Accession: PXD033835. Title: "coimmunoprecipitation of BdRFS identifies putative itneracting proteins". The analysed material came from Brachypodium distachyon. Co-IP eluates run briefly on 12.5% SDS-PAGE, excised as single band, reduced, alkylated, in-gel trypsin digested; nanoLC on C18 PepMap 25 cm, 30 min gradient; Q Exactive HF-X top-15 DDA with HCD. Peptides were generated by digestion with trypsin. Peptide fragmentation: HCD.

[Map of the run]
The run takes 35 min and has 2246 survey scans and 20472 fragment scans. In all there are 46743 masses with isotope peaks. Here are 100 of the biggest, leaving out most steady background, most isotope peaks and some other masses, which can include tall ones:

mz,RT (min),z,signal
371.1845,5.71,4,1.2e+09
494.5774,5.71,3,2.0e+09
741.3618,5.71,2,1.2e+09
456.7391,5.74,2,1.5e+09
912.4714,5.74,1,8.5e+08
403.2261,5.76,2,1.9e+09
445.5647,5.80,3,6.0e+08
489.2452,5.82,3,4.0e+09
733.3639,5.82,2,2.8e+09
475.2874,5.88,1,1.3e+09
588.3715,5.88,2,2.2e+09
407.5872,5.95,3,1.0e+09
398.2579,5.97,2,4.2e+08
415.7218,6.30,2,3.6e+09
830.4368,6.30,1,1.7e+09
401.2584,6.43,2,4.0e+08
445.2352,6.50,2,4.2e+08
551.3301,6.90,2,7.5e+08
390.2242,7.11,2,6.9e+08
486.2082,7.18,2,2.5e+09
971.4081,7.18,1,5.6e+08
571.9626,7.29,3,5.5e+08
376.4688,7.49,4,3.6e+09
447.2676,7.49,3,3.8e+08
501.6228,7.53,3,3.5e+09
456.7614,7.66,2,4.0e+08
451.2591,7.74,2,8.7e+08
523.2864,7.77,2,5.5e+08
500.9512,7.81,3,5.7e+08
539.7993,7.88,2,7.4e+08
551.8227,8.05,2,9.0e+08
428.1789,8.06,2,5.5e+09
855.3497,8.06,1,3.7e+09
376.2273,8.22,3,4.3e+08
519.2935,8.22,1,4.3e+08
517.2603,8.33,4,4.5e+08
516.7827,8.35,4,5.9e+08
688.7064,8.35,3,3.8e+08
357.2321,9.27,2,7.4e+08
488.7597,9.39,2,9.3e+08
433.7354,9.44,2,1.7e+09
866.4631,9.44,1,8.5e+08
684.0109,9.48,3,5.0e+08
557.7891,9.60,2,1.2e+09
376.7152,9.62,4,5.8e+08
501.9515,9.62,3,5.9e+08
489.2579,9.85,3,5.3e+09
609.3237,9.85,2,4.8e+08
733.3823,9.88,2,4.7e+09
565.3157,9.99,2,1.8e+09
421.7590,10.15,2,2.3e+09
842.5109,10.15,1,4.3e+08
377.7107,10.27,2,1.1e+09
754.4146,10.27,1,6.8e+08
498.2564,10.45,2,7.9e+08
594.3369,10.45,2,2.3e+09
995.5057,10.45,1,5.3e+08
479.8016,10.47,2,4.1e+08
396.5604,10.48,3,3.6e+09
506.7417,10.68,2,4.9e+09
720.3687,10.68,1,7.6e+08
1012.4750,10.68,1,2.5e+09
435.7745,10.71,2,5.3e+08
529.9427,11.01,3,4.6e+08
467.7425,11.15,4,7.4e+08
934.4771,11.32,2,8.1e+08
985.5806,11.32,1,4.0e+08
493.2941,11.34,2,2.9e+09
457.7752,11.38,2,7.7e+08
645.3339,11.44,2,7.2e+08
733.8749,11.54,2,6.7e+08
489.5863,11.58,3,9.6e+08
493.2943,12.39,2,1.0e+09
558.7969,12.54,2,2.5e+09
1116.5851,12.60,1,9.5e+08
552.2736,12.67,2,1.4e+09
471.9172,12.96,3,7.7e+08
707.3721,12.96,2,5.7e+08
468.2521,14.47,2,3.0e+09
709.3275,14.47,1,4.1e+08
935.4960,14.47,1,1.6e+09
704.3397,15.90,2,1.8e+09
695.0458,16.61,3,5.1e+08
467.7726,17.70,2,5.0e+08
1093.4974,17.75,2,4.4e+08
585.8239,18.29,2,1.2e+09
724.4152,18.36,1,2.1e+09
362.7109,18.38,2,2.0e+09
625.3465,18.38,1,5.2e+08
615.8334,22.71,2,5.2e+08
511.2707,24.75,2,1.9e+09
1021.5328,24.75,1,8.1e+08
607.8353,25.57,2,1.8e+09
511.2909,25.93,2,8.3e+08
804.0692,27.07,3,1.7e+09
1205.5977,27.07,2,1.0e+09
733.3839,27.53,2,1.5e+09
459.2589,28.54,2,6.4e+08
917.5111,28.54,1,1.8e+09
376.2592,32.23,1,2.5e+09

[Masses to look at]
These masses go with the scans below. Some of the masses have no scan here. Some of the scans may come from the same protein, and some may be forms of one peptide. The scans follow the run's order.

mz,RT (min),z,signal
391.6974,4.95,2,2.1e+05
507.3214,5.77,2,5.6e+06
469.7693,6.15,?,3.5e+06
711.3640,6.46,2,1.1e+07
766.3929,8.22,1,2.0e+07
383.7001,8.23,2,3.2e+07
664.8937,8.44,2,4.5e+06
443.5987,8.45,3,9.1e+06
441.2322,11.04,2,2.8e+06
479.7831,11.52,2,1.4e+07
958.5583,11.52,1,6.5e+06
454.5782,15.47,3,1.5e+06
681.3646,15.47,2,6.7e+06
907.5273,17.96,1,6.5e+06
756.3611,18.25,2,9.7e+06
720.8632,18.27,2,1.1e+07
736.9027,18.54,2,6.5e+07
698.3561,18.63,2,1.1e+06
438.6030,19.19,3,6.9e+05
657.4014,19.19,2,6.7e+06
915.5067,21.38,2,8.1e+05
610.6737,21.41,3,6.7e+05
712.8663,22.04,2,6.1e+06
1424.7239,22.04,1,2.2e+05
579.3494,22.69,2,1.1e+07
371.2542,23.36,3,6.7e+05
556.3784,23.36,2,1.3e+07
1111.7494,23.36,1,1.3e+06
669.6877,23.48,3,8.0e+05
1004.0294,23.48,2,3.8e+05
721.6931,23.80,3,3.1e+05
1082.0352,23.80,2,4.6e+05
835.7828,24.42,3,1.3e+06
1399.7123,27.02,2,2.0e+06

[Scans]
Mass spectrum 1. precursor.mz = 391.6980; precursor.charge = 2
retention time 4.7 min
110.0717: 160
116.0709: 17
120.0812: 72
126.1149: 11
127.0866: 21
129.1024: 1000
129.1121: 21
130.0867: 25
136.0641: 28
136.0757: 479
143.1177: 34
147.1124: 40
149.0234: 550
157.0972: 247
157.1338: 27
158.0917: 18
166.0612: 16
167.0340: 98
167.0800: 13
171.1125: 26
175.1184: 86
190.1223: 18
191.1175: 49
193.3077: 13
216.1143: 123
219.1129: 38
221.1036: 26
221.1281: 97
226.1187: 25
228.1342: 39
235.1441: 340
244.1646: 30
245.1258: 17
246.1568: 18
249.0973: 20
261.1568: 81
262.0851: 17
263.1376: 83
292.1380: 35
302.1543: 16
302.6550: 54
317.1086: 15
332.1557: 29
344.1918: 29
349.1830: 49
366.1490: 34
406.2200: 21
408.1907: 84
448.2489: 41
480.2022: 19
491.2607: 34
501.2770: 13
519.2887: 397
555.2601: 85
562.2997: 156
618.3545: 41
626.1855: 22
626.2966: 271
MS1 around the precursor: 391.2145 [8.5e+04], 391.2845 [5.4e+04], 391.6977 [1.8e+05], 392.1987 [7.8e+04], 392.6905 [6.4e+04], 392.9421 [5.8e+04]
Peak identities: 120.0812 = imm(F), 129.1024 = a_2, 130.0867 = y_1-NH3, 147.1124 = y_1, 157.0972 = b_2, 228.1342 = b_3, 261.1568 = y_2, 344.1918 = y_3-CH4SO, 366.1490 = AFM(ox) internal, 408.1907 = y_3, 491.2607 = y_4-CH4SO, 555.2601 = y_4, 562.2997 = y_5-CH4SO, 626.2966 = y_5
Best candidate: GVAFM(ox)NK, probability 99%
From: Malate dehydrogenase (LOC100841882, A0A0Q3GPP4)

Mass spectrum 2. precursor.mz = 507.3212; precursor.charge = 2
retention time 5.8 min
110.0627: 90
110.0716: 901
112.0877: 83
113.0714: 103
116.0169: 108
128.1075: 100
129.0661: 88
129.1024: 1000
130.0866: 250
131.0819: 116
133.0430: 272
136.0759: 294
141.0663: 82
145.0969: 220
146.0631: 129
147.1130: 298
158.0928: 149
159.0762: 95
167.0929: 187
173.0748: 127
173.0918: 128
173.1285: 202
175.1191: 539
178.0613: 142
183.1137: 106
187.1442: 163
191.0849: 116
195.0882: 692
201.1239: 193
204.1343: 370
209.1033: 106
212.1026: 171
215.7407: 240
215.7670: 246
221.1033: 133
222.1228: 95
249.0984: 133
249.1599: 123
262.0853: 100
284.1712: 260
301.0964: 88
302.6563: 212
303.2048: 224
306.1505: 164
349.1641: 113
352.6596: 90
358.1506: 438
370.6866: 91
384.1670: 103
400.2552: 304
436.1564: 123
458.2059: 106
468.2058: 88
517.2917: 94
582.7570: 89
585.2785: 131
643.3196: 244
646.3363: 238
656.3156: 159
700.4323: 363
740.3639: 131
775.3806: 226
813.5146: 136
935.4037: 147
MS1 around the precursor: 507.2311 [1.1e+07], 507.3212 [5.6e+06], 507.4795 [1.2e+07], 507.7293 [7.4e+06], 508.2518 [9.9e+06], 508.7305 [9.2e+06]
Peak identities: 129.1024 = y_1-H2O, 130.0866 = y_1-NH3, 147.1130 = y_1, 173.1285 = a_2, 183.1137 = b_2-H2O, 201.1239 = b_2, 303.2048 = y_3, 400.2552 = y_4, 700.4323 = y_7, 813.5146 = y_8
Best candidate: VTITAKPGVK, probability 80%; alternatively other, probability 20%
From: UTP--glucose-1-phosphate uridylyltransferase (LOC100830469, I1ISL8), if the peptide is right

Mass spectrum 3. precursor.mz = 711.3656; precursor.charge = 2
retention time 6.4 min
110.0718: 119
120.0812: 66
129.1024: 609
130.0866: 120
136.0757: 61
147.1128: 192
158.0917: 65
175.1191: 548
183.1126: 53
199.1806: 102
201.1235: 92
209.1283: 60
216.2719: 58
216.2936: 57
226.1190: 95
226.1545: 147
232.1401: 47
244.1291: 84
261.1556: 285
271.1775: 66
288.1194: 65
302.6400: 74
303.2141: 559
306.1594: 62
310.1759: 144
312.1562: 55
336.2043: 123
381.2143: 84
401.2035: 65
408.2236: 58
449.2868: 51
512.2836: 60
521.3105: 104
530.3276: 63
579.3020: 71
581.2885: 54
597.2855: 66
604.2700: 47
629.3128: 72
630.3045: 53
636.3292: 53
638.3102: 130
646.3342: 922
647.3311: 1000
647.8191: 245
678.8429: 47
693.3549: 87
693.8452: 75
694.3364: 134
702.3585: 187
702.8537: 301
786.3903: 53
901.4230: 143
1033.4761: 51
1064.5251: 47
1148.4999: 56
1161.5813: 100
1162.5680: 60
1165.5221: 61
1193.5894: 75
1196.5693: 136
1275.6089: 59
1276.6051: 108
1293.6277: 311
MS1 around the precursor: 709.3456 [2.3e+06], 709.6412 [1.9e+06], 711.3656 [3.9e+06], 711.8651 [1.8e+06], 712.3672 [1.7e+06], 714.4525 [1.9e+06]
Peak identities: 120.0812 = imm(F), 129.1024 = y_1-H2O, 130.0866 = y_1-NH3, 147.1128 = y_1, 209.1283 = b_2-NH3, 226.1545 = b_2, 244.1291 = y_2-NH3, 261.1556 = y_2, 408.2236 = y_3, 521.3105 = y_4, 581.2885 = b_10++, 636.3292 = y_5, 638.3102 = b_11++, 702.3585 = p-H2O++, 702.8537 = p-NH3++, 786.3903 = b_7, 901.4230 = b_8, 1161.5813 = b_10, 1196.5693 = y_10, 1275.6089 = b_11, 1276.6051 = y_11-NH3, 1293.6277 = y_11
Best candidate: KPGMTRDDLFNK, probability 99%
From: Malate dehydrogenase (LOC100841882, A0A0Q3GPP4)

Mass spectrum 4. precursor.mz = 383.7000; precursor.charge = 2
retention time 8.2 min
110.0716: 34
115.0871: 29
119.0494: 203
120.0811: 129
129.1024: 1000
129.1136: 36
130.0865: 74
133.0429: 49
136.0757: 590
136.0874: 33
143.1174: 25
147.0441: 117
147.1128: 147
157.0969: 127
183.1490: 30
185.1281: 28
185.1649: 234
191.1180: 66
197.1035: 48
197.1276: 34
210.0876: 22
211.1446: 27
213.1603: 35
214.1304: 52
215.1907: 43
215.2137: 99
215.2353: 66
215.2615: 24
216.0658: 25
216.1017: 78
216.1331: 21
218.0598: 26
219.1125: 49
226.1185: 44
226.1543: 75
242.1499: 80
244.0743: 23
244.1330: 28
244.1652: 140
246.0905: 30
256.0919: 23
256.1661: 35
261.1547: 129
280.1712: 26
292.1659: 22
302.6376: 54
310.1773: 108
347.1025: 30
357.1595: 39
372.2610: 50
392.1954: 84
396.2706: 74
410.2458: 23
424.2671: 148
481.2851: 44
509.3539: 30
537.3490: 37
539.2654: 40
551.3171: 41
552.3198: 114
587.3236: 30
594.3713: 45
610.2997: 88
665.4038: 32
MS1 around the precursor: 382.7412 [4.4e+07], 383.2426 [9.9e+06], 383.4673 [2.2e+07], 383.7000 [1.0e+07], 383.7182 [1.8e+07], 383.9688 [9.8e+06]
Relative to scan 1, the neutral mass is about 16.00 Da lighter. Recurring here: that scan's b_2, y_1 and y_2. Shifted by that mass: that scan's y_3 to 392.1954, y_4 to 539.2654, y_5 to 610.2997.
Peak identities: 120.0811 = imm(F), 129.1024 = a_2, 130.0865 = y_1-NH3, 147.1128 = y_1, 157.0969 = b_2, 261.1547 = y_2, 392.1954 = y_3, 539.2654 = y_4, 610.2997 = y_5
Best candidate: GVAFMNK, probability 98%
From: Malate dehydrogenase (LOC100841882, A0A0Q3GPP4)

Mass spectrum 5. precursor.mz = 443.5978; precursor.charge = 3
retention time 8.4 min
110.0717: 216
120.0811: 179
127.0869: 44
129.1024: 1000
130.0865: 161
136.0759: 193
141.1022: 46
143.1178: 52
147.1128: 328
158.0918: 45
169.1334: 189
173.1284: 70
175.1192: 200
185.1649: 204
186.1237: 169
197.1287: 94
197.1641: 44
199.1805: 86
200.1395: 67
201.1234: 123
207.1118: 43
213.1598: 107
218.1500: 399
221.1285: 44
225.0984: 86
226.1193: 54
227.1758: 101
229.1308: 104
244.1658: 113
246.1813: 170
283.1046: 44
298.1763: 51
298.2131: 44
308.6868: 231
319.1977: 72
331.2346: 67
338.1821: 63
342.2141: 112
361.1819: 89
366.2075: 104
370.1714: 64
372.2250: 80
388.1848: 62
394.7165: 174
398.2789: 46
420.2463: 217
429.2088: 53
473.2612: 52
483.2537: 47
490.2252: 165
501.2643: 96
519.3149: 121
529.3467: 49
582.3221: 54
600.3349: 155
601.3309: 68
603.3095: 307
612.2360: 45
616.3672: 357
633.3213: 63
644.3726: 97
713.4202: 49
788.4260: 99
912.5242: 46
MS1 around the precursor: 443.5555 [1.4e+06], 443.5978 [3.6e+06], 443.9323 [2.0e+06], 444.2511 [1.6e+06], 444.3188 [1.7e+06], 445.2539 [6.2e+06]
Peak identities: 129.1024 = y_1-H2O, 130.0865 = y_1-NH3, 147.1128 = y_1, 185.1649 = a_2, 200.1395 = y_2-H2O, 201.1234 = y_2-NH3, 213.1598 = b_2, 218.1500 = y_2, 298.1763 = SLP internal, 308.6868 = y_6++, 319.1977 = y_3, 388.1848 = KGDS internal, 398.2789 = b_4, 420.2463 = y_4, 519.3149 = y_5, 582.3221 = b_6-H2O, 600.3349 = b_6, 616.3672 = y_6, 713.4202 = b_7
Best candidate: VLKGDSLPVTTAK, probability 99%
From: Mg-protoporphyrin IX chelatase (LOC100826370, I1H168)

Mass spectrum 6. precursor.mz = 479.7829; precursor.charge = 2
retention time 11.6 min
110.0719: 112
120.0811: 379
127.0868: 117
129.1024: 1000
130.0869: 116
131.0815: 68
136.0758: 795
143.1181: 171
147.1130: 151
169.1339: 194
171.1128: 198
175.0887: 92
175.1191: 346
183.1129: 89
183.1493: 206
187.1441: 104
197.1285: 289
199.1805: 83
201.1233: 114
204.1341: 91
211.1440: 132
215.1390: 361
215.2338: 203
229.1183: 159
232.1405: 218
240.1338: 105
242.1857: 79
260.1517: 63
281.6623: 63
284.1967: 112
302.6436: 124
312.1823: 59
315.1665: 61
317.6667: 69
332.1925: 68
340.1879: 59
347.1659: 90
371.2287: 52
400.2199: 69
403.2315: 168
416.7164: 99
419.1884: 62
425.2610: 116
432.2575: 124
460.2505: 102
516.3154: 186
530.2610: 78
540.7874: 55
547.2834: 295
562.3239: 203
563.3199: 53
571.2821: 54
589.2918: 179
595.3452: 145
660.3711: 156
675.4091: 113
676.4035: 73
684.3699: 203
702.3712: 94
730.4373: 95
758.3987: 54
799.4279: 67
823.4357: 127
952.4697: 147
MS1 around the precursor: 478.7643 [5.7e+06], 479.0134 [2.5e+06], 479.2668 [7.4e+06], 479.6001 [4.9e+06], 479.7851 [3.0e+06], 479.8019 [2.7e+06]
Peak identities: 129.1024 = y_1-H2O, 130.0869 = y_1-NH3, 147.1130 = y_1, 201.1233 = a_2, 204.1341 = y_2, 229.1183 = b_2, 315.1665 = y_3-NH3, 332.1925 = y_3, 403.2315 = y_4, 516.3154 = y_5
Best candidate: LDTLLAQGK, probability 90%
From: UTP--glucose-1-phosphate uridylyltransferase (LOC100830469, I1ISL8)
Probable co-eluting peptide: ELLKEYIDREK/3 at m/z 479.27, with 432.2575 = y_3, 547.2834 = y_4, 660.3711 = y_5, 823.4357 = y_6, 952.4697 = y_7

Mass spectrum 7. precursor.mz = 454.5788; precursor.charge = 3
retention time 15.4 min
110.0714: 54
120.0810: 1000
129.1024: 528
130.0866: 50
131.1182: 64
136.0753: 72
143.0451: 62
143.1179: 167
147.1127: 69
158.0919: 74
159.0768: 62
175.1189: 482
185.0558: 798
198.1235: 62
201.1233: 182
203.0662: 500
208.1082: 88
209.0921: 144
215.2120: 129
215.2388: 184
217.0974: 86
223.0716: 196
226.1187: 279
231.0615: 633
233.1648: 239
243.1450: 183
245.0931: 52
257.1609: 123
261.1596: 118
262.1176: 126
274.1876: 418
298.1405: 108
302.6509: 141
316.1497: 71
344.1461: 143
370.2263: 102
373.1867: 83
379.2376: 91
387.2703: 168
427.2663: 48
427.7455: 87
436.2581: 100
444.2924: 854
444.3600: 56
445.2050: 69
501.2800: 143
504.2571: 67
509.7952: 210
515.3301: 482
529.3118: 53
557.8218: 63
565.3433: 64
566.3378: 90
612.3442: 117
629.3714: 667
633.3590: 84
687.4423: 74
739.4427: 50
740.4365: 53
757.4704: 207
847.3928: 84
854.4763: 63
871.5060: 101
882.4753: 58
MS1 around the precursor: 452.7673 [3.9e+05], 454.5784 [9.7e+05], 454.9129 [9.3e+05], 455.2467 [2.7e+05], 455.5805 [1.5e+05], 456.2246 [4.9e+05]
Peak identities: 120.0810 = imm(F), 158.0919 = y_1-NH3, 175.1189 = y_1, 203.0662 = a_2, 231.0615 = b_2, 233.1648 = LF-CO internal, 243.1450 = NK internal, 257.1609 = y_2-NH3, 261.1596 = LF internal, 262.1176 = FN internal, 274.1876 = y_2, 316.1497 = a_3, 344.1461 = b_3, 379.2376 = y_7++, 387.2703 = y_3, 427.2663 = y_4-NH3, 427.7455 = y_8-NH3++, 436.2581 = y_8++, 444.2924 = y_4, 501.2800 = y_9-NH3++, 504.2571 = FNKN internal, 509.7952 = y_9++, 515.3301 = y_5, 557.8218 = y_10-NH3++, 566.3378 = y_10++, 612.3442 = y_6-NH3, 629.3714 = y_6, 740.4365 = y_7-NH3, 757.4704 = y_7, 847.3928 = b_7, 854.4763 = y_8-NH3, 871.5060 = y_8
Best candidate: DDLFNKNAGIVR, probability 99%
From: Malate dehydrogenase (LOC100841882, A0A0Q3GPP4)

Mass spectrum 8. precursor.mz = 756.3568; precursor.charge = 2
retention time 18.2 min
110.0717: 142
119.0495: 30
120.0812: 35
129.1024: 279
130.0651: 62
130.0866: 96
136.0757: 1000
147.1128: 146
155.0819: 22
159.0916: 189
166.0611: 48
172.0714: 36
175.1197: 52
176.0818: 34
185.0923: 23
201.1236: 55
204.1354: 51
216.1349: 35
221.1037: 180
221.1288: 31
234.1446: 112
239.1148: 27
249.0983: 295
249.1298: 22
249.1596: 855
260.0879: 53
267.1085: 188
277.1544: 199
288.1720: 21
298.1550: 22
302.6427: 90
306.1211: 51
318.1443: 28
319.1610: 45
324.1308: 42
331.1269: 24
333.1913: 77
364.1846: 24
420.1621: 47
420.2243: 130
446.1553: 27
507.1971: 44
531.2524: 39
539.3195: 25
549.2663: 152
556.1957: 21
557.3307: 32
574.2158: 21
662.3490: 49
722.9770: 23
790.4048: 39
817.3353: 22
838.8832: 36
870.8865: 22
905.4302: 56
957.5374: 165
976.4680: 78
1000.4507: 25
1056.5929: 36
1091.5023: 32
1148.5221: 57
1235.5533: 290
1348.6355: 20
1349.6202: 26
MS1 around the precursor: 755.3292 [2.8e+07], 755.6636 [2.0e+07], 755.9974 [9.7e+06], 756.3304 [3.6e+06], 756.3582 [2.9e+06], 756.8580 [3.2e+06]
Peak identities: 129.1024 = y_1-H2O, 130.0866 = y_1-NH3, 136.0757 = imm(Y), 147.1128 = y_1, 159.0916 = imm(W), 201.1236 = LS internal, 216.1349 = y_2-H2O, 234.1446 = y_2, 249.1596 = a_2, 260.0879 = SGD internal, 277.1544 = b_2, 331.1269 = SGDA internal, 364.1846 = b_3, 420.2243 = y_3, 531.2524 = y_4-H2O, 549.2663 = y_4, 662.3490 = y_5, 790.4048 = y_6, 905.4302 = y_7, 976.4680 = y_8, 1091.5023 = y_9, 1148.5221 = y_10, 1235.5533 = y_11, 1348.6355 = y_12
Best candidate: YLSGDADQIEWSK, probability 99%
From: UTP--glucose-1-phosphate uridylyltransferase (LOC100830469, I1ISL8)

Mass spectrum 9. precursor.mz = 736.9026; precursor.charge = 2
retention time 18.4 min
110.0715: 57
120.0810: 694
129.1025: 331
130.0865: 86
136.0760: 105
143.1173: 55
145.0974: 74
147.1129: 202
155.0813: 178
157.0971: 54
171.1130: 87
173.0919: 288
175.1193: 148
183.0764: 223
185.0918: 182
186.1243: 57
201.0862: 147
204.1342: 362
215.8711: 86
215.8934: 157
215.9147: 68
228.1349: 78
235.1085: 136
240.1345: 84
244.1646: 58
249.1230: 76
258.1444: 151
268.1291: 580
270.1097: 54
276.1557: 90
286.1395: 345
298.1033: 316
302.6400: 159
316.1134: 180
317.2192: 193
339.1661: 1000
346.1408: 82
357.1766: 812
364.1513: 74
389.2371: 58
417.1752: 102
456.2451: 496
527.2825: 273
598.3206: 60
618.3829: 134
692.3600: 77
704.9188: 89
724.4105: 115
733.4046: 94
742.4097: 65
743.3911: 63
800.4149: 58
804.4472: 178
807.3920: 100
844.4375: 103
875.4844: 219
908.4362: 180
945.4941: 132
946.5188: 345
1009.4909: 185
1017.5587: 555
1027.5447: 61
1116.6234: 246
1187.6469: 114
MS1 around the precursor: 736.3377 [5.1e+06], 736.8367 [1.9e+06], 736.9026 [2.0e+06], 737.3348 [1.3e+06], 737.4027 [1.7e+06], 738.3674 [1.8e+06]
Peak identities: 129.1025 = y_1-H2O, 130.0865 = y_1-NH3, 143.1173 = AV-CO internal, 145.0974 = AT-CO internal, 147.1129 = y_1, 155.0813 = AT-H2O internal, 157.0971 = a_2, 171.1130 = AV internal, 173.0919 = AT internal, 185.0918 = b_2, 258.1444 = a_3, 268.1291 = b_3-H2O, 276.1557 = y_2, 286.1395 = b_3, 339.1661 = b_4-H2O, 357.1766 = b_4, 389.2371 = y_3, 456.2451 = b_5, 527.2825 = b_6, 598.3206 = b_7, 618.3829 = y_5, 733.4046 = y_6, 804.4472 = y_7, 875.4844 = y_8, 946.5188 = y_9, 1017.5587 = y_10, 1116.6234 = y_11
Best candidate: (ac)-AATAVAAAADTKIEK, probability 99%
From: UTP--glucose-1-phosphate uridylyltransferase (LOC100830469, I1ISL8)
Probable co-eluting peptide: EADFTTDDM(ox)ILGK/2 at m/z 736.34, with 201.0862 = b_2, 204.1342 = y_2, 316.1134 = b_3, 317.2192 = y_3, 692.3600 = y_6, 807.3920 = y_7, 908.4362 = y_8, 1009.4909 = y_9

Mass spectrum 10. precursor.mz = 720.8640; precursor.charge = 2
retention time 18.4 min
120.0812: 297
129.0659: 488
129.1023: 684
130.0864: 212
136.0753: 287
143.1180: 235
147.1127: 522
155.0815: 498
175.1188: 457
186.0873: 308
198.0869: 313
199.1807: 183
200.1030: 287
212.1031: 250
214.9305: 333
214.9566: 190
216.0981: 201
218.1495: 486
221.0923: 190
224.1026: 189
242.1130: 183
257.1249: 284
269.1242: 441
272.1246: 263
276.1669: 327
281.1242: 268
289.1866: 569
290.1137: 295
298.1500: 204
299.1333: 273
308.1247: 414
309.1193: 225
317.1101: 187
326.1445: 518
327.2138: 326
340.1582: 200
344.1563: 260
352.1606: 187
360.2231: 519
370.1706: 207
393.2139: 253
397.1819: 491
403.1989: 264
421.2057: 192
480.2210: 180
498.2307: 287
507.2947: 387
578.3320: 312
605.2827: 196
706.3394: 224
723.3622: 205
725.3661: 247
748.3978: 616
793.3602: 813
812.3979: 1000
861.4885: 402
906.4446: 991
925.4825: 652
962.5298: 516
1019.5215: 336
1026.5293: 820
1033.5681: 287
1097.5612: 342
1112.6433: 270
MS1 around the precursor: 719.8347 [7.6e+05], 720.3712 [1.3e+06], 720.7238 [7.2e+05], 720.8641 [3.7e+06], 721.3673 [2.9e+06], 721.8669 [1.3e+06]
Peak identities: 120.0812 = imm(F), 129.0659 = b_2, 129.1023 = y_1-H2O, 130.0864 = y_1-NH3, 147.1127 = y_1, 186.0873 = GAG internal, 198.0869 = AGS-H2O internal, 200.1030 = b_3, 216.0981 = AGS internal, 218.1495 = y_2, 257.1249 = b_4, 289.1866 = y_3, 326.1445 = b_5-H2O, 344.1563 = b_5, 360.2231 = y_4, 397.1819 = b_6-H2O, 498.2307 = b_7-H2O, 507.2947 = y_5, 578.3320 = y_6, 725.3661 = y_7, 748.3978 = y_8-CH4SO, 812.3979 = y_8, 861.4885 = y_9-CH4SO, 925.4825 = y_9, 962.5298 = y_10-CH4SO, 1026.5293 = y_10, 1033.5681 = y_11-CH4SO, 1097.5612 = y_11
Best candidate: AGAGSATLSM(ox)AFAAAK, probability 99%
From: Malate dehydrogenase (LOC100841882, A0A0Q3GPP4)

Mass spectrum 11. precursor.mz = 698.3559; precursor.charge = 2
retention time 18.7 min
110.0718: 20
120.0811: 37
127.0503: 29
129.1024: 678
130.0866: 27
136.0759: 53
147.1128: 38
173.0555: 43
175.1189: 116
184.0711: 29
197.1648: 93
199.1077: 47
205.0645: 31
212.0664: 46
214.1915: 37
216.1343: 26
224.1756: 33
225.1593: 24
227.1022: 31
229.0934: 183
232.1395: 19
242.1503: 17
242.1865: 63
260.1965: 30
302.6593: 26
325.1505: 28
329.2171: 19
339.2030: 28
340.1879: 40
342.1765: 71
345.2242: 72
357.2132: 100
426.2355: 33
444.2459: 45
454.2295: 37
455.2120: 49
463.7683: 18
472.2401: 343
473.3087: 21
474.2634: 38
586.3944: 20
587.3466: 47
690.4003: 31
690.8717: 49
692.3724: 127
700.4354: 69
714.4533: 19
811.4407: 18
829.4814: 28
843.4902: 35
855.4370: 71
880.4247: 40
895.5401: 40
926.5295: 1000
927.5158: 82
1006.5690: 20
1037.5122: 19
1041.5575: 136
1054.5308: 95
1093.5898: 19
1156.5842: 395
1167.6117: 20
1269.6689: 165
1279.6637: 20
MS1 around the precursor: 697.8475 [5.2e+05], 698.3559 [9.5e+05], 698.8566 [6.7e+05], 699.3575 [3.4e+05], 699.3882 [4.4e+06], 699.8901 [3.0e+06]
Peak identities: 120.0811 = imm(F), 136.0759 = imm(Y), 175.1189 = y_1, 212.0664 = b_2-NH3, 229.0934 = b_2, 325.1505 = b_3-NH3, 342.1765 = b_3, 692.3724 = y_6, 855.4370 = y_7, 1037.5122 = y_9-NH3, 1054.5308 = y_9, 1167.6117 = y_10
Best candidate: NNIQAYPSVSFR, probability 90%
From: Uncharacterized protein (LOC100846404, I1HK13)

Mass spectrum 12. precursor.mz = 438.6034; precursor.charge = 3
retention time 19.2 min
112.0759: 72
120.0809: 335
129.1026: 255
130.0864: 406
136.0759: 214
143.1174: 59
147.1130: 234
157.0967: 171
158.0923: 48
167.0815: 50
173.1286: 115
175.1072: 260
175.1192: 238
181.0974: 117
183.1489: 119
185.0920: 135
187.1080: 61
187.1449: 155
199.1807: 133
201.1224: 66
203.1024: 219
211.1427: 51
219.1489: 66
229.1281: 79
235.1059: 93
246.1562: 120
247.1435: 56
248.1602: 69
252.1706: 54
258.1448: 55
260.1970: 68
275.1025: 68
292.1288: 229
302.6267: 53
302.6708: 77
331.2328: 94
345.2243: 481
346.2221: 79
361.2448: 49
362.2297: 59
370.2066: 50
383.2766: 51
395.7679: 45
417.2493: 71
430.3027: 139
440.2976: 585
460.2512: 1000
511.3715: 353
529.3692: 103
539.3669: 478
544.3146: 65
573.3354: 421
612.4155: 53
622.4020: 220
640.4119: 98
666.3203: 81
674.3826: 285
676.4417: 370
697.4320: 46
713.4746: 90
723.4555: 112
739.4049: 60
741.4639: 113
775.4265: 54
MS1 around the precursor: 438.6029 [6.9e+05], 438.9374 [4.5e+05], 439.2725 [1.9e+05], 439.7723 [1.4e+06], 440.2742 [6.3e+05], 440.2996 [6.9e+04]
Peak identities: 129.1026 = GV-CO internal, 157.0967 = GV internal, 158.0923 = y_1-NH3, 173.1286 = VT-CO internal, 175.1072 = TT-CO internal, 175.1192 = y_1, 185.0920 = TT-H2O internal, 201.1224 = VT internal, 203.1024 = TT internal, 229.1281 = y_2-NH3, 246.1562 = y_2, 258.1448 = GVT internal, 345.2243 = y_3, 362.2297 = b_7-H2O++, 383.2766 = b_3, 440.2976 = b_4, 460.2512 = y_4, 511.3715 = a_5, 539.3669 = b_5, 573.3354 = y_5, 612.4155 = a_6, 622.4020 = b_6-H2O, 640.4119 = b_6, 674.3826 = y_6, 723.4555 = b_7-H2O, 741.4639 = b_7, 775.4265 = y_7
Best candidate: RLLGVTTLDVAR, probability 99%
From: Malate dehydrogenase (LOC100841882, A0A0Q3GPP4)

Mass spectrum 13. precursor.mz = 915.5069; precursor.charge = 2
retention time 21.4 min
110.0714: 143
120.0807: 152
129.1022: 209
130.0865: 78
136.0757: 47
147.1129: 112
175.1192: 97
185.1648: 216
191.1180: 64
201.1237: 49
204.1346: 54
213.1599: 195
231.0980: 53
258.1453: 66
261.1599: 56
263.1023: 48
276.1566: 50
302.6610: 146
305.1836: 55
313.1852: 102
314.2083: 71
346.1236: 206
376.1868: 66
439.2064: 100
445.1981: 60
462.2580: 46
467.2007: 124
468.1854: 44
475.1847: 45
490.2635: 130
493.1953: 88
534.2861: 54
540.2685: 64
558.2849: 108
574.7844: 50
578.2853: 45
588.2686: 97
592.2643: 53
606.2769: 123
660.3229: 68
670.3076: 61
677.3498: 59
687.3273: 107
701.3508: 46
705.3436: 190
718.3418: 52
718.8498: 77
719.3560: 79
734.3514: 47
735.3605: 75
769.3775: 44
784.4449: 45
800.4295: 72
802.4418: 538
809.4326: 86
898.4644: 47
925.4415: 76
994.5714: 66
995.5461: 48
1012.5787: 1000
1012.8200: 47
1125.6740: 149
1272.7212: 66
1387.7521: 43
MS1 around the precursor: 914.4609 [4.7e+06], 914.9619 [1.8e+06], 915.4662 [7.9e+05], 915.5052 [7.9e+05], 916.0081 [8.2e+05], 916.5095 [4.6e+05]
Peak identities: 120.0807 = imm(F), 129.1022 = y_1-H2O, 130.0865 = y_1-NH3, 147.1129 = y_1, 185.1648 = a_2, 201.1237 = VT internal, 204.1346 = y_2, 213.1599 = b_2, 231.0980 = TE internal, 261.1599 = FL internal, 263.1023 = DF internal, 305.1836 = y_3, 313.1852 = PSK internal, 314.2083 = b_3, 346.1236 = TED internal, 376.1868 = DFL internal, 490.2635 = y_5, 493.1953 = TEDF internal, 540.2685 = b_5-H2O, 558.2849 = b_5, 677.3498 = a_6, 687.3273 = b_6-H2O, 705.3436 = b_6, 784.4449 = y_8-H2O, 800.4295 = b_7-H2O, 802.4418 = y_8, 809.4326 = y_15++, 994.5714 = y_10-H2O, 995.5461 = y_10-NH3, 1012.5787 = y_10, 1125.6740 = y_11, 1272.7212 = y_12, 1387.7521 = y_13
Best candidate: IVTEDFLPLPSKGQTGK, probability 99%
From: UTP--glucose-1-phosphate uridylyltransferase (LOC100830469, I1ISL8)

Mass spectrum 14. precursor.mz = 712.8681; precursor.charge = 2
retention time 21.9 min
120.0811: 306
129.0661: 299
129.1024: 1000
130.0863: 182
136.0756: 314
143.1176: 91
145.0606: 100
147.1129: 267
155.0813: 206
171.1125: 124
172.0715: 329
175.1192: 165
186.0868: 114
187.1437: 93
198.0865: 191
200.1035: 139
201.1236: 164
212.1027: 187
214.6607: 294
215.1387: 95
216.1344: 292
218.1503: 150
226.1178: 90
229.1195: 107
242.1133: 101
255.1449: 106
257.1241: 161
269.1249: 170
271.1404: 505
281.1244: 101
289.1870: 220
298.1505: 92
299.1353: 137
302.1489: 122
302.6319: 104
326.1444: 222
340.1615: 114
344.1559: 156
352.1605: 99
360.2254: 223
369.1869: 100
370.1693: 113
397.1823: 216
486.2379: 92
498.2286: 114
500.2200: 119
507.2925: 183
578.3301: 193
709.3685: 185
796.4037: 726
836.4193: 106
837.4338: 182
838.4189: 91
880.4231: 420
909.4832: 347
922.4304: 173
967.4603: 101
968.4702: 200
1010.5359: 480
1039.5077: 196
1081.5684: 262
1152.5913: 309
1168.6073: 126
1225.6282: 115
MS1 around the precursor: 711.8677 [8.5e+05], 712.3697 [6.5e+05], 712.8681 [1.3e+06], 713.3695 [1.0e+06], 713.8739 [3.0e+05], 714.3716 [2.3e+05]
Compared with scan 10, the neutral mass is about 15.99 Da lighter. The peaks in common include that scan's b_4, b_5, y_1, y_2, y_3, y_4, y_5 and y_6. Moved by the same mass: scan 10's y_7 to 709.3685, y_8 to 796.4037, y_9 to 909.4832, y_10 to 1010.5359, y_11 to 1081.5684.
Peak identities: 120.0811 = imm(F), 129.0661 = b_2, 129.1024 = y_1-H2O, 130.0863 = y_1-NH3, 145.0606 = GS internal, 147.1129 = y_1, 186.0868 = GAG internal, 187.1437 = TL-CO internal, 200.1035 = b_3, 201.1236 = y_2-NH3, 215.1387 = TL internal, 218.1503 = y_2, 257.1241 = b_4, 289.1870 = y_3, 326.1444 = b_5-H2O, 344.1559 = b_5, 360.2254 = y_4, 397.1823 = b_6-H2O, 498.2286 = b_7-H2O, 507.2925 = y_5, 578.3301 = y_6, 709.3685 = y_7, 796.4037 = y_8, 909.4832 = y_9, 1010.5359 = y_10, 1081.5684 = y_11, 1168.6073 = y_12, 1225.6282 = y_13
Best candidate: AGAGSATLSMAFAAAK, probability 99%
From: Malate dehydrogenase (LOC100841882, A0A0Q3GPP4)

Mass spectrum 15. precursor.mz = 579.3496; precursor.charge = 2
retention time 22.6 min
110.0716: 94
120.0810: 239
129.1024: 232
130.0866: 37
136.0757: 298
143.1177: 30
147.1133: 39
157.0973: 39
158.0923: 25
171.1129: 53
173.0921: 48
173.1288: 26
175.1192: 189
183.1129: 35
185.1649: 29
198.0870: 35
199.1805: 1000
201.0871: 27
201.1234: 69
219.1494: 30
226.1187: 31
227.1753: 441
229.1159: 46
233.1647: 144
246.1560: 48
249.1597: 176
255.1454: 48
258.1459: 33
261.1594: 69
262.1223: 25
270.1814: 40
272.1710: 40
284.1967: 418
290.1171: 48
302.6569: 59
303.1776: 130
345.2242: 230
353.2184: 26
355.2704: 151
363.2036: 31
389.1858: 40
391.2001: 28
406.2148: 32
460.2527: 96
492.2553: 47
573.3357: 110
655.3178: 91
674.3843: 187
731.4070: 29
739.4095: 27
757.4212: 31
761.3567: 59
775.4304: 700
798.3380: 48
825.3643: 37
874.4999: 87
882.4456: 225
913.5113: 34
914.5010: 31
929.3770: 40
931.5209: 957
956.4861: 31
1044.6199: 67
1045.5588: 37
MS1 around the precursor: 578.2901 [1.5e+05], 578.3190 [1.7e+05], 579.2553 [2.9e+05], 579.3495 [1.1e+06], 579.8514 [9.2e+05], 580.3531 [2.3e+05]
Relative to scan 12, this peptide measures about 156.10 Da lighter. Recurring here: scan 12's y_1, y_2, y_3, y_4, y_5, y_6 and y_7. Shifted by that mass: scan 12's b_3 to 227.1753 (b_2 here), b_4 to 284.1967 (b_3 here).
Peak identities: 129.1024 = GV-CO internal, 143.1177 = LG-CO internal, 157.0973 = GV internal, 158.0923 = y_1-NH3, 171.1129 = LG internal, 173.1288 = VT-CO internal, 175.1192 = y_1, 183.1129 = VT-H2O internal, 199.1805 = a_2, 201.1234 = VT internal, 227.1753 = b_2, 246.1560 = y_2, 258.1459 = GVT internal, 270.1814 = LGV internal, 284.1967 = b_3, 345.2242 = y_3, 460.2527 = y_4, 573.3357 = y_5, 674.3843 = y_6, 757.4212 = y_7-H2O, 775.4304 = y_7, 874.4999 = y_8, 913.5113 = y_9-H2O, 914.5010 = y_9-NH3, 931.5209 = y_9
Best candidate: LLGVTTLDVAR, probability 99%
From: Malate dehydrogenase (LOC100841882, A0A0Q3GPP4)

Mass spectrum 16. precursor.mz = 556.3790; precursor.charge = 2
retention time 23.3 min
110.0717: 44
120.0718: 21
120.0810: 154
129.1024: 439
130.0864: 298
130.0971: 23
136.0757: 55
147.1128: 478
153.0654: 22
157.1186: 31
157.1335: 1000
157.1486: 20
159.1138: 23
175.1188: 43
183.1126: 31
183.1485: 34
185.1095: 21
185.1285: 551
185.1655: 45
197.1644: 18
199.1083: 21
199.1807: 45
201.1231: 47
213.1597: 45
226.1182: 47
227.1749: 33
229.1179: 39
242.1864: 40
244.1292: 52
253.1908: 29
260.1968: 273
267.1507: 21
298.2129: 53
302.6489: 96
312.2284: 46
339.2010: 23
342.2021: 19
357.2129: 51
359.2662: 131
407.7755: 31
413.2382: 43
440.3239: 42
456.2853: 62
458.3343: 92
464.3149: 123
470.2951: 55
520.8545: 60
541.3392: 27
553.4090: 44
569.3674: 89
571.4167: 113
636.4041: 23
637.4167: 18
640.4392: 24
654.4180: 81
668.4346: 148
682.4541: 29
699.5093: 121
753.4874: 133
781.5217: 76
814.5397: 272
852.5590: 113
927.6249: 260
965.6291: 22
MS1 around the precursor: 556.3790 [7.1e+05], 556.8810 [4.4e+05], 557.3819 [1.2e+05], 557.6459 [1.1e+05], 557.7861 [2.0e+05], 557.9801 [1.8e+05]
Peak identities: 129.1024 = y_1-H2O, 130.0864 = y_1-NH3, 147.1128 = y_1, 157.1335 = a_2, 185.1285 = b_2, 185.1655 = LV-CO internal, 199.1807 = LL-CO internal, 201.1231 = LD-CO internal, 213.1597 = LV internal, 227.1749 = LL internal, 229.1179 = LD internal, 242.1864 = y_2-H2O, 244.1292 = DK internal, 260.1968 = y_2, 298.2129 = b_3, 312.2284 = LVV internal, 342.2021 = LLD internal, 357.2129 = LDK internal, 359.2662 = y_3, 407.7755 = y_7++, 413.2382 = b_4, 440.3239 = y_4-H2O, 456.2853 = DKLV internal, 458.3343 = y_4, 464.3149 = y_8++, 470.2951 = LLDK internal, 520.8545 = y_9++, 541.3392 = b_5, 571.4167 = y_5, 636.4041 = b_6-H2O, 654.4180 = b_6, 699.5093 = y_6, 753.4874 = b_7, 814.5397 = y_7, 852.5590 = b_8, 927.6249 = y_8
Best candidate: ALLDKLVVLK, probability 99%
From: UTP--glucose-1-phosphate uridylyltransferase (LOC100830469, I1ISL8)

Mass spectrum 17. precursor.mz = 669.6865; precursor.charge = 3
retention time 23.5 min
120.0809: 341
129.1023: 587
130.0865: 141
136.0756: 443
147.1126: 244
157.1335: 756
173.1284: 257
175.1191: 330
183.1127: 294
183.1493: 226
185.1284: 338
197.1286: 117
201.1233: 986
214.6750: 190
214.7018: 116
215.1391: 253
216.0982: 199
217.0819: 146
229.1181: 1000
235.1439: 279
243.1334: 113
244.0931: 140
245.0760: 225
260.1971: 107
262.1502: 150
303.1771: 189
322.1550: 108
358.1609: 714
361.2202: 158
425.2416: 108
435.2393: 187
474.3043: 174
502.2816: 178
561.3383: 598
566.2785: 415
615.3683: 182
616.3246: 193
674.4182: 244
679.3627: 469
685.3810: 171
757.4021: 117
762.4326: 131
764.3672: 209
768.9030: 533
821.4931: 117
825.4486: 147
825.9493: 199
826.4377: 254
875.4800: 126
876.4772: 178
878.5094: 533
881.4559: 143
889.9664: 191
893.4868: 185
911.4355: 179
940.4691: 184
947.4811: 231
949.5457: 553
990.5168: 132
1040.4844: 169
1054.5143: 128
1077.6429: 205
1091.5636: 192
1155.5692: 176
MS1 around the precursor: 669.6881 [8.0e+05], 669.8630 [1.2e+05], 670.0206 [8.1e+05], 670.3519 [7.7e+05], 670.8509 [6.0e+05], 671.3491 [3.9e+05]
Peak identities: 120.0809 = imm(F), 175.1191 = y_1, 201.1233 = a_2, 215.1391 = EI-CO internal, 216.0982 = EN-CO internal, 217.0819 = SE internal, 229.1181 = b_2, 243.1334 = EI internal, 244.0931 = EN internal, 245.0760 = DE internal, 262.1502 = y_2, 358.1609 = b_3, 361.2202 = y_3, 474.3043 = y_4, 561.3383 = y_5, 674.4182 = y_6, 768.9030 = y_14++, 821.4931 = y_7, 825.4486 = y_15++, 825.9493 = y_15++ isotope, 878.5094 = y_8, 881.4559 = y_16-NH3++, 889.9664 = y_16++, 947.4811 = y_17++, 949.5457 = y_9, 1040.4844 = b_9-H2O, 1077.6429 = y_10
Best candidate: LDEISENEKAGFISLVSR, probability 99%
From: UTP--glucose-1-phosphate uridylyltransferase (LOC100830469, I1ISL8)

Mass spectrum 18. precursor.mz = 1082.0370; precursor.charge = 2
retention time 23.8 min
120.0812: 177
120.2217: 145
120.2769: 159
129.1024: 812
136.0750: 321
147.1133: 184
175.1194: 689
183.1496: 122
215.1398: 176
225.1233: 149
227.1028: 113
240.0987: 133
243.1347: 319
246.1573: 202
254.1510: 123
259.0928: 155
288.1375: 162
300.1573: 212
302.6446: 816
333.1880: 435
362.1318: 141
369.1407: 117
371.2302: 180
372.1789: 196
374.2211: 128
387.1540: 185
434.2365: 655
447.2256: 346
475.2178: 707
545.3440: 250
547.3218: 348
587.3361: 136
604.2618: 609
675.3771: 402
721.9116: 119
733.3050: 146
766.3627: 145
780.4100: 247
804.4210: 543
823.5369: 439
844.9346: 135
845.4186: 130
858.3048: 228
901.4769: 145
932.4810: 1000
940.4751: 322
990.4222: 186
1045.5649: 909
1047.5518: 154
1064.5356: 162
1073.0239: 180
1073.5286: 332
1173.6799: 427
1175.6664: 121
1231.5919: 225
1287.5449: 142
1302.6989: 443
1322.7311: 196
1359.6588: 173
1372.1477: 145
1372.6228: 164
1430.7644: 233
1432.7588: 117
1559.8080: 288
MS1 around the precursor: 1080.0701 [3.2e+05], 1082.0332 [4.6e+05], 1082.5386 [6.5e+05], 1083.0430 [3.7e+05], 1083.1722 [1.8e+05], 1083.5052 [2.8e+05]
Peak identities: 136.0750 = imm(Y), 175.1194 = y_1, 215.1398 = IT internal, 225.1233 = LE-H2O internal, 243.1347 = LE internal, 246.1573 = y_2, 259.0928 = EE internal, 333.1880 = y_3, 362.1318 = b_3, 369.1407 = EEQ-H2O internal, 371.2302 = EKL internal, 372.1789 = LEE internal, 387.1540 = EEQ internal, 434.2365 = y_4, 447.2256 = a_4, 475.2178 = b_4, 547.3218 = y_5, 587.3361 = y_10++, 604.2618 = b_5, 675.3771 = y_6, 733.3050 = b_6, 780.4100 = y_13++, 804.4210 = y_7, 844.9346 = y_14++, 901.4769 = y_15++, 932.4810 = y_8, 990.4222 = b_8, 1045.5649 = y_9, 1073.0239 = p-H2O++, 1073.5286 = p-NH3++, 1173.6799 = y_10, 1231.5919 = b_10, 1302.6989 = y_11, 1359.6588 = b_11, 1430.7644 = y_12, 1559.8080 = y_13
Best candidate: (pyro)-QSYLEEQEKLQEQITSAR, probability 99%
From: Mg-protoporphyrin IX chelatase (LOC100826370, I1H168)

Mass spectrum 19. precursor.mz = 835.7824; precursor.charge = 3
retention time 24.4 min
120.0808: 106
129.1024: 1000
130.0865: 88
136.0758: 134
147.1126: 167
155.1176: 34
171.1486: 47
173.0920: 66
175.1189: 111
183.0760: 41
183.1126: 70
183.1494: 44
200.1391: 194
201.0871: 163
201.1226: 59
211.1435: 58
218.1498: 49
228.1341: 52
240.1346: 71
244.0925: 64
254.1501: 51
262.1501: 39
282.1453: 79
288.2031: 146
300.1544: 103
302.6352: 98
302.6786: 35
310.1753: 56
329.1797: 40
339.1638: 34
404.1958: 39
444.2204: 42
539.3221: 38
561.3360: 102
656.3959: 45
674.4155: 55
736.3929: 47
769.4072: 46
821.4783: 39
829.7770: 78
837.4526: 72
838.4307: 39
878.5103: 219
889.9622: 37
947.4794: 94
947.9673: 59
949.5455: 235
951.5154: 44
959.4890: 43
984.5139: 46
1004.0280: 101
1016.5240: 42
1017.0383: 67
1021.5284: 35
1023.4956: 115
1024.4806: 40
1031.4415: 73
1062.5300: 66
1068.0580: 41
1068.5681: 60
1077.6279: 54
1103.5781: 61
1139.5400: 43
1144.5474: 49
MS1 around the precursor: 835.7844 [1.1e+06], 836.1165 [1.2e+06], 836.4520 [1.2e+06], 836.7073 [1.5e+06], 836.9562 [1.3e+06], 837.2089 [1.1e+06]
Against scan 17, this peptide measures about 498.29 Da heavier. Shared peaks include scan 17's y_5, y_6, y_7, y_8, y_9, y_10, y_16++ and y_17++.
Peak identities: 120.0808 = imm(F), 173.0920 = a_2, 175.1189 = y_1, 183.0760 = b_2-H2O, 201.0871 = b_2, 262.1501 = y_2, 282.1453 = b_3-H2O, 300.1544 = b_3, 329.1797 = EKA internal, 539.3221 = y_10++, 561.3360 = y_5, 656.3959 = y_6-H2O, 674.4155 = y_6, 821.4783 = y_7, 829.7770 = p-H2O+++, 838.4307 = b_8-H2O, 878.5103 = y_8, 889.9622 = y_16++, 947.4794 = y_17++, 949.5455 = y_9, 951.5154 = b_9-H2O, 1004.0280 = y_18++, 1016.5240 = b_19++, 1068.0580 = y_19++, 1068.5681 = y_19++ isotope, 1077.6279 = y_10, 1103.5781 = y_20++
Best candidate: EAVAKLDEISENEKAGFISLVSR, probability 99%
From: UTP--glucose-1-phosphate uridylyltransferase (LOC100830469, I1ISL8)

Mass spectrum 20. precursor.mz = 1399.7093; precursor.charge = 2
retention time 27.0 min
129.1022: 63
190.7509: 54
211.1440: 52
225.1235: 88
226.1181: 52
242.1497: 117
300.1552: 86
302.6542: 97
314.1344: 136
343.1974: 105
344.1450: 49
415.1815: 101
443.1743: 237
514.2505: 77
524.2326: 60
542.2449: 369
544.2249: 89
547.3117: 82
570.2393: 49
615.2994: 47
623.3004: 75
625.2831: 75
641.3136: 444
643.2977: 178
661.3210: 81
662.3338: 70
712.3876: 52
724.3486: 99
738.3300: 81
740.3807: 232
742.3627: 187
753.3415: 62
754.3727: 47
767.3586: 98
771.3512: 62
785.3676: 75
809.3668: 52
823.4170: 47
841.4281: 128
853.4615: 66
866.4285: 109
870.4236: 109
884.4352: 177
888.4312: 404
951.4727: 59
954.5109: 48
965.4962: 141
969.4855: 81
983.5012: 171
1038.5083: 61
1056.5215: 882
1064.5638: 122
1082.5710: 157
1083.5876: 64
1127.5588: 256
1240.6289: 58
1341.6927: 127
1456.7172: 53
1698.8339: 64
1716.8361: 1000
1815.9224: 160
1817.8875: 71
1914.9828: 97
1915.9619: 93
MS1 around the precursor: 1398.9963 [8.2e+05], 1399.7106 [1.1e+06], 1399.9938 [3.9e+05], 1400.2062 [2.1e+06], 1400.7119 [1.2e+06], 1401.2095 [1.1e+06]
Peak identities: 129.1022 = y_1-H2O, 225.1235 = b_2-NH3, 242.1497 = b_2, 300.1552 = TPT internal, 314.1344 = PTD internal, 343.1974 = b_3, 344.1450 = DEV internal, 415.1815 = TPTD internal, 443.1743 = PTDE internal, 542.2449 = PTDEV internal, 547.3117 = y_5, 570.2393 = PEDLD internal, 623.3004 = PAPEDL internal, 641.3136 = PTDEVV internal, 661.3210 = PYDTLA internal, 662.3338 = y_6, 767.3586 = b_7-H2O, 785.3676 = b_7, 866.4285 = b_8-H2O, 870.4236 = y_8-H2O, 884.4352 = b_8, 888.4312 = y_8, 965.4962 = b_9-H2O, 983.5012 = b_9, 1038.5083 = y_10-H2O, 1056.5215 = y_10, 1064.5638 = b_10-H2O, 1082.5710 = b_10, 1127.5588 = y_11, 1240.6289 = y_12, 1341.6927 = y_13, 1456.7172 = y_14, 1698.8339 = y_16-H2O, 1716.8361 = y_16, 1914.9828 = y_18
Best candidate: IQTPTDEVVVPYDTLAPAPEDLDATK, probability 99%
From: UTP--glucose-1-phosphate uridylyltransferase (LOC100830469, I1ISL8)

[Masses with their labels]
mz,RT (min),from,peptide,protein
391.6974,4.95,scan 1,GVAFM(ox)NK,Malate dehydrogenase (A0A0Q3GPP4)
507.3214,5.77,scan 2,VTITAKPGVK (uncertain),"UTP--glucose-1-phosphate uridylyltransferase (I1ISL8), if the peptide is right"
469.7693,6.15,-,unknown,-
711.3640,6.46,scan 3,KPGMTRDDLFNK,Malate dehydrogenase (A0A0Q3GPP4)
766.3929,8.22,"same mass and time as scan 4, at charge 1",GVAFMNK,Malate dehydrogenase (A0A0Q3GPP4)
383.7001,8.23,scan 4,GVAFMNK,Malate dehydrogenase (A0A0Q3GPP4)
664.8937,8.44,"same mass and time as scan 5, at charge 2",VLKGDSLPVTTAK,Mg-protoporphyrin IX chelatase (I1H168)
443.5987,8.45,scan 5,VLKGDSLPVTTAK,Mg-protoporphyrin IX chelatase (I1H168)
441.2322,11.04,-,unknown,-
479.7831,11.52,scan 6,LDTLLAQGK,UTP--glucose-1-phosphate uridylyltransferase (I1ISL8)
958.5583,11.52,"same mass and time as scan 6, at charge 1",LDTLLAQGK,UTP--glucose-1-phosphate uridylyltransferase (I1ISL8)
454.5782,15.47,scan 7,DDLFNKNAGIVR,Malate dehydrogenase (A0A0Q3GPP4)
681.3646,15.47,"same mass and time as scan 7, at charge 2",DDLFNKNAGIVR,Malate dehydrogenase (A0A0Q3GPP4)
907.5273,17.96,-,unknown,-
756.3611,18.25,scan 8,YLSGDADQIEWSK,UTP--glucose-1-phosphate uridylyltransferase (I1ISL8)
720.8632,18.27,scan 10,AGAGSATLSM(ox)AFAAAK,Malate dehydrogenase (A0A0Q3GPP4)
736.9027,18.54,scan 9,(ac)-AATAVAAAADTKIEK,UTP--glucose-1-phosphate uridylyltransferase (I1ISL8)
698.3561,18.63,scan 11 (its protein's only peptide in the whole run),NNIQAYPSVSFR,Uncharacterized protein (I1HK13) (rests on one peptide)
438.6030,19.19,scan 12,RLLGVTTLDVAR,Malate dehydrogenase (A0A0Q3GPP4)
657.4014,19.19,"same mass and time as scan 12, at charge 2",RLLGVTTLDVAR,Malate dehydrogenase (A0A0Q3GPP4)
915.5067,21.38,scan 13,IVTEDFLPLPSKGQTGK,UTP--glucose-1-phosphate uridylyltransferase (I1ISL8)
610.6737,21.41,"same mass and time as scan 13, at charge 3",IVTEDFLPLPSKGQTGK,UTP--glucose-1-phosphate uridylyltransferase (I1ISL8)
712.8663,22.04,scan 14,AGAGSATLSMAFAAAK,Malate dehydrogenase (A0A0Q3GPP4)
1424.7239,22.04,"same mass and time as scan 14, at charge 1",AGAGSATLSMAFAAAK,Malate dehydrogenase (A0A0Q3GPP4)
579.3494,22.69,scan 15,LLGVTTLDVAR,Malate dehydrogenase (A0A0Q3GPP4)
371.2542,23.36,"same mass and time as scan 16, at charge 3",ALLDKLVVLK,UTP--glucose-1-phosphate uridylyltransferase (I1ISL8)
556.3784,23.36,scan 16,ALLDKLVVLK,UTP--glucose-1-phosphate uridylyltransferase (I1ISL8)
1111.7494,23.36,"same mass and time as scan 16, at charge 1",ALLDKLVVLK,UTP--glucose-1-phosphate uridylyltransferase (I1ISL8)
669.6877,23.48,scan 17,LDEISENEKAGFISLVSR,UTP--glucose-1-phosphate uridylyltransferase (I1ISL8)
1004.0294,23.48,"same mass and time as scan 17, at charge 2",LDEISENEKAGFISLVSR,UTP--glucose-1-phosphate uridylyltransferase (I1ISL8)
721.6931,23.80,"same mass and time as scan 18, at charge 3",(pyro)-QSYLEEQEKLQEQITSAR,Mg-protoporphyrin IX chelatase (I1H168)
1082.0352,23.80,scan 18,(pyro)-QSYLEEQEKLQEQITSAR,Mg-protoporphyrin IX chelatase (I1H168)
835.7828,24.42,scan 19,EAVAKLDEISENEKAGFISLVSR,UTP--glucose-1-phosphate uridylyltransferase (I1ISL8)
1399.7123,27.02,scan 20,IQTPTDEVVVPYDTLAPAPEDLDATK,UTP--glucose-1-phosphate uridylyltransferase (I1ISL8)

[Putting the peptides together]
- Scans 1, 3, 4, 7, 10, 12, 14 and 15: 6 peptides of Malate dehydrogenase (LOC100841882, A0A0Q3GPP4). These scans cover residues 128-145, 188-199, 265-280 and 353-359 of its 359 residues.
- Scans 5 and 18: 2 peptides of Mg-protoporphyrin IX chelatase (LOC100826370, I1H168). These scans cover residues 158-170 and 310-327 of its 417 residues.
- Scans 6, 8, 9, 13, 16, 17, 19 and 20: 8 peptides of UTP--glucose-1-phosphate uridylyltransferase (LOC100830469, I1ISL8). These scans cover residues 2-16, 19-90, 174-190 and 211-219 of its 475 residues. Scan 2 may belong here too.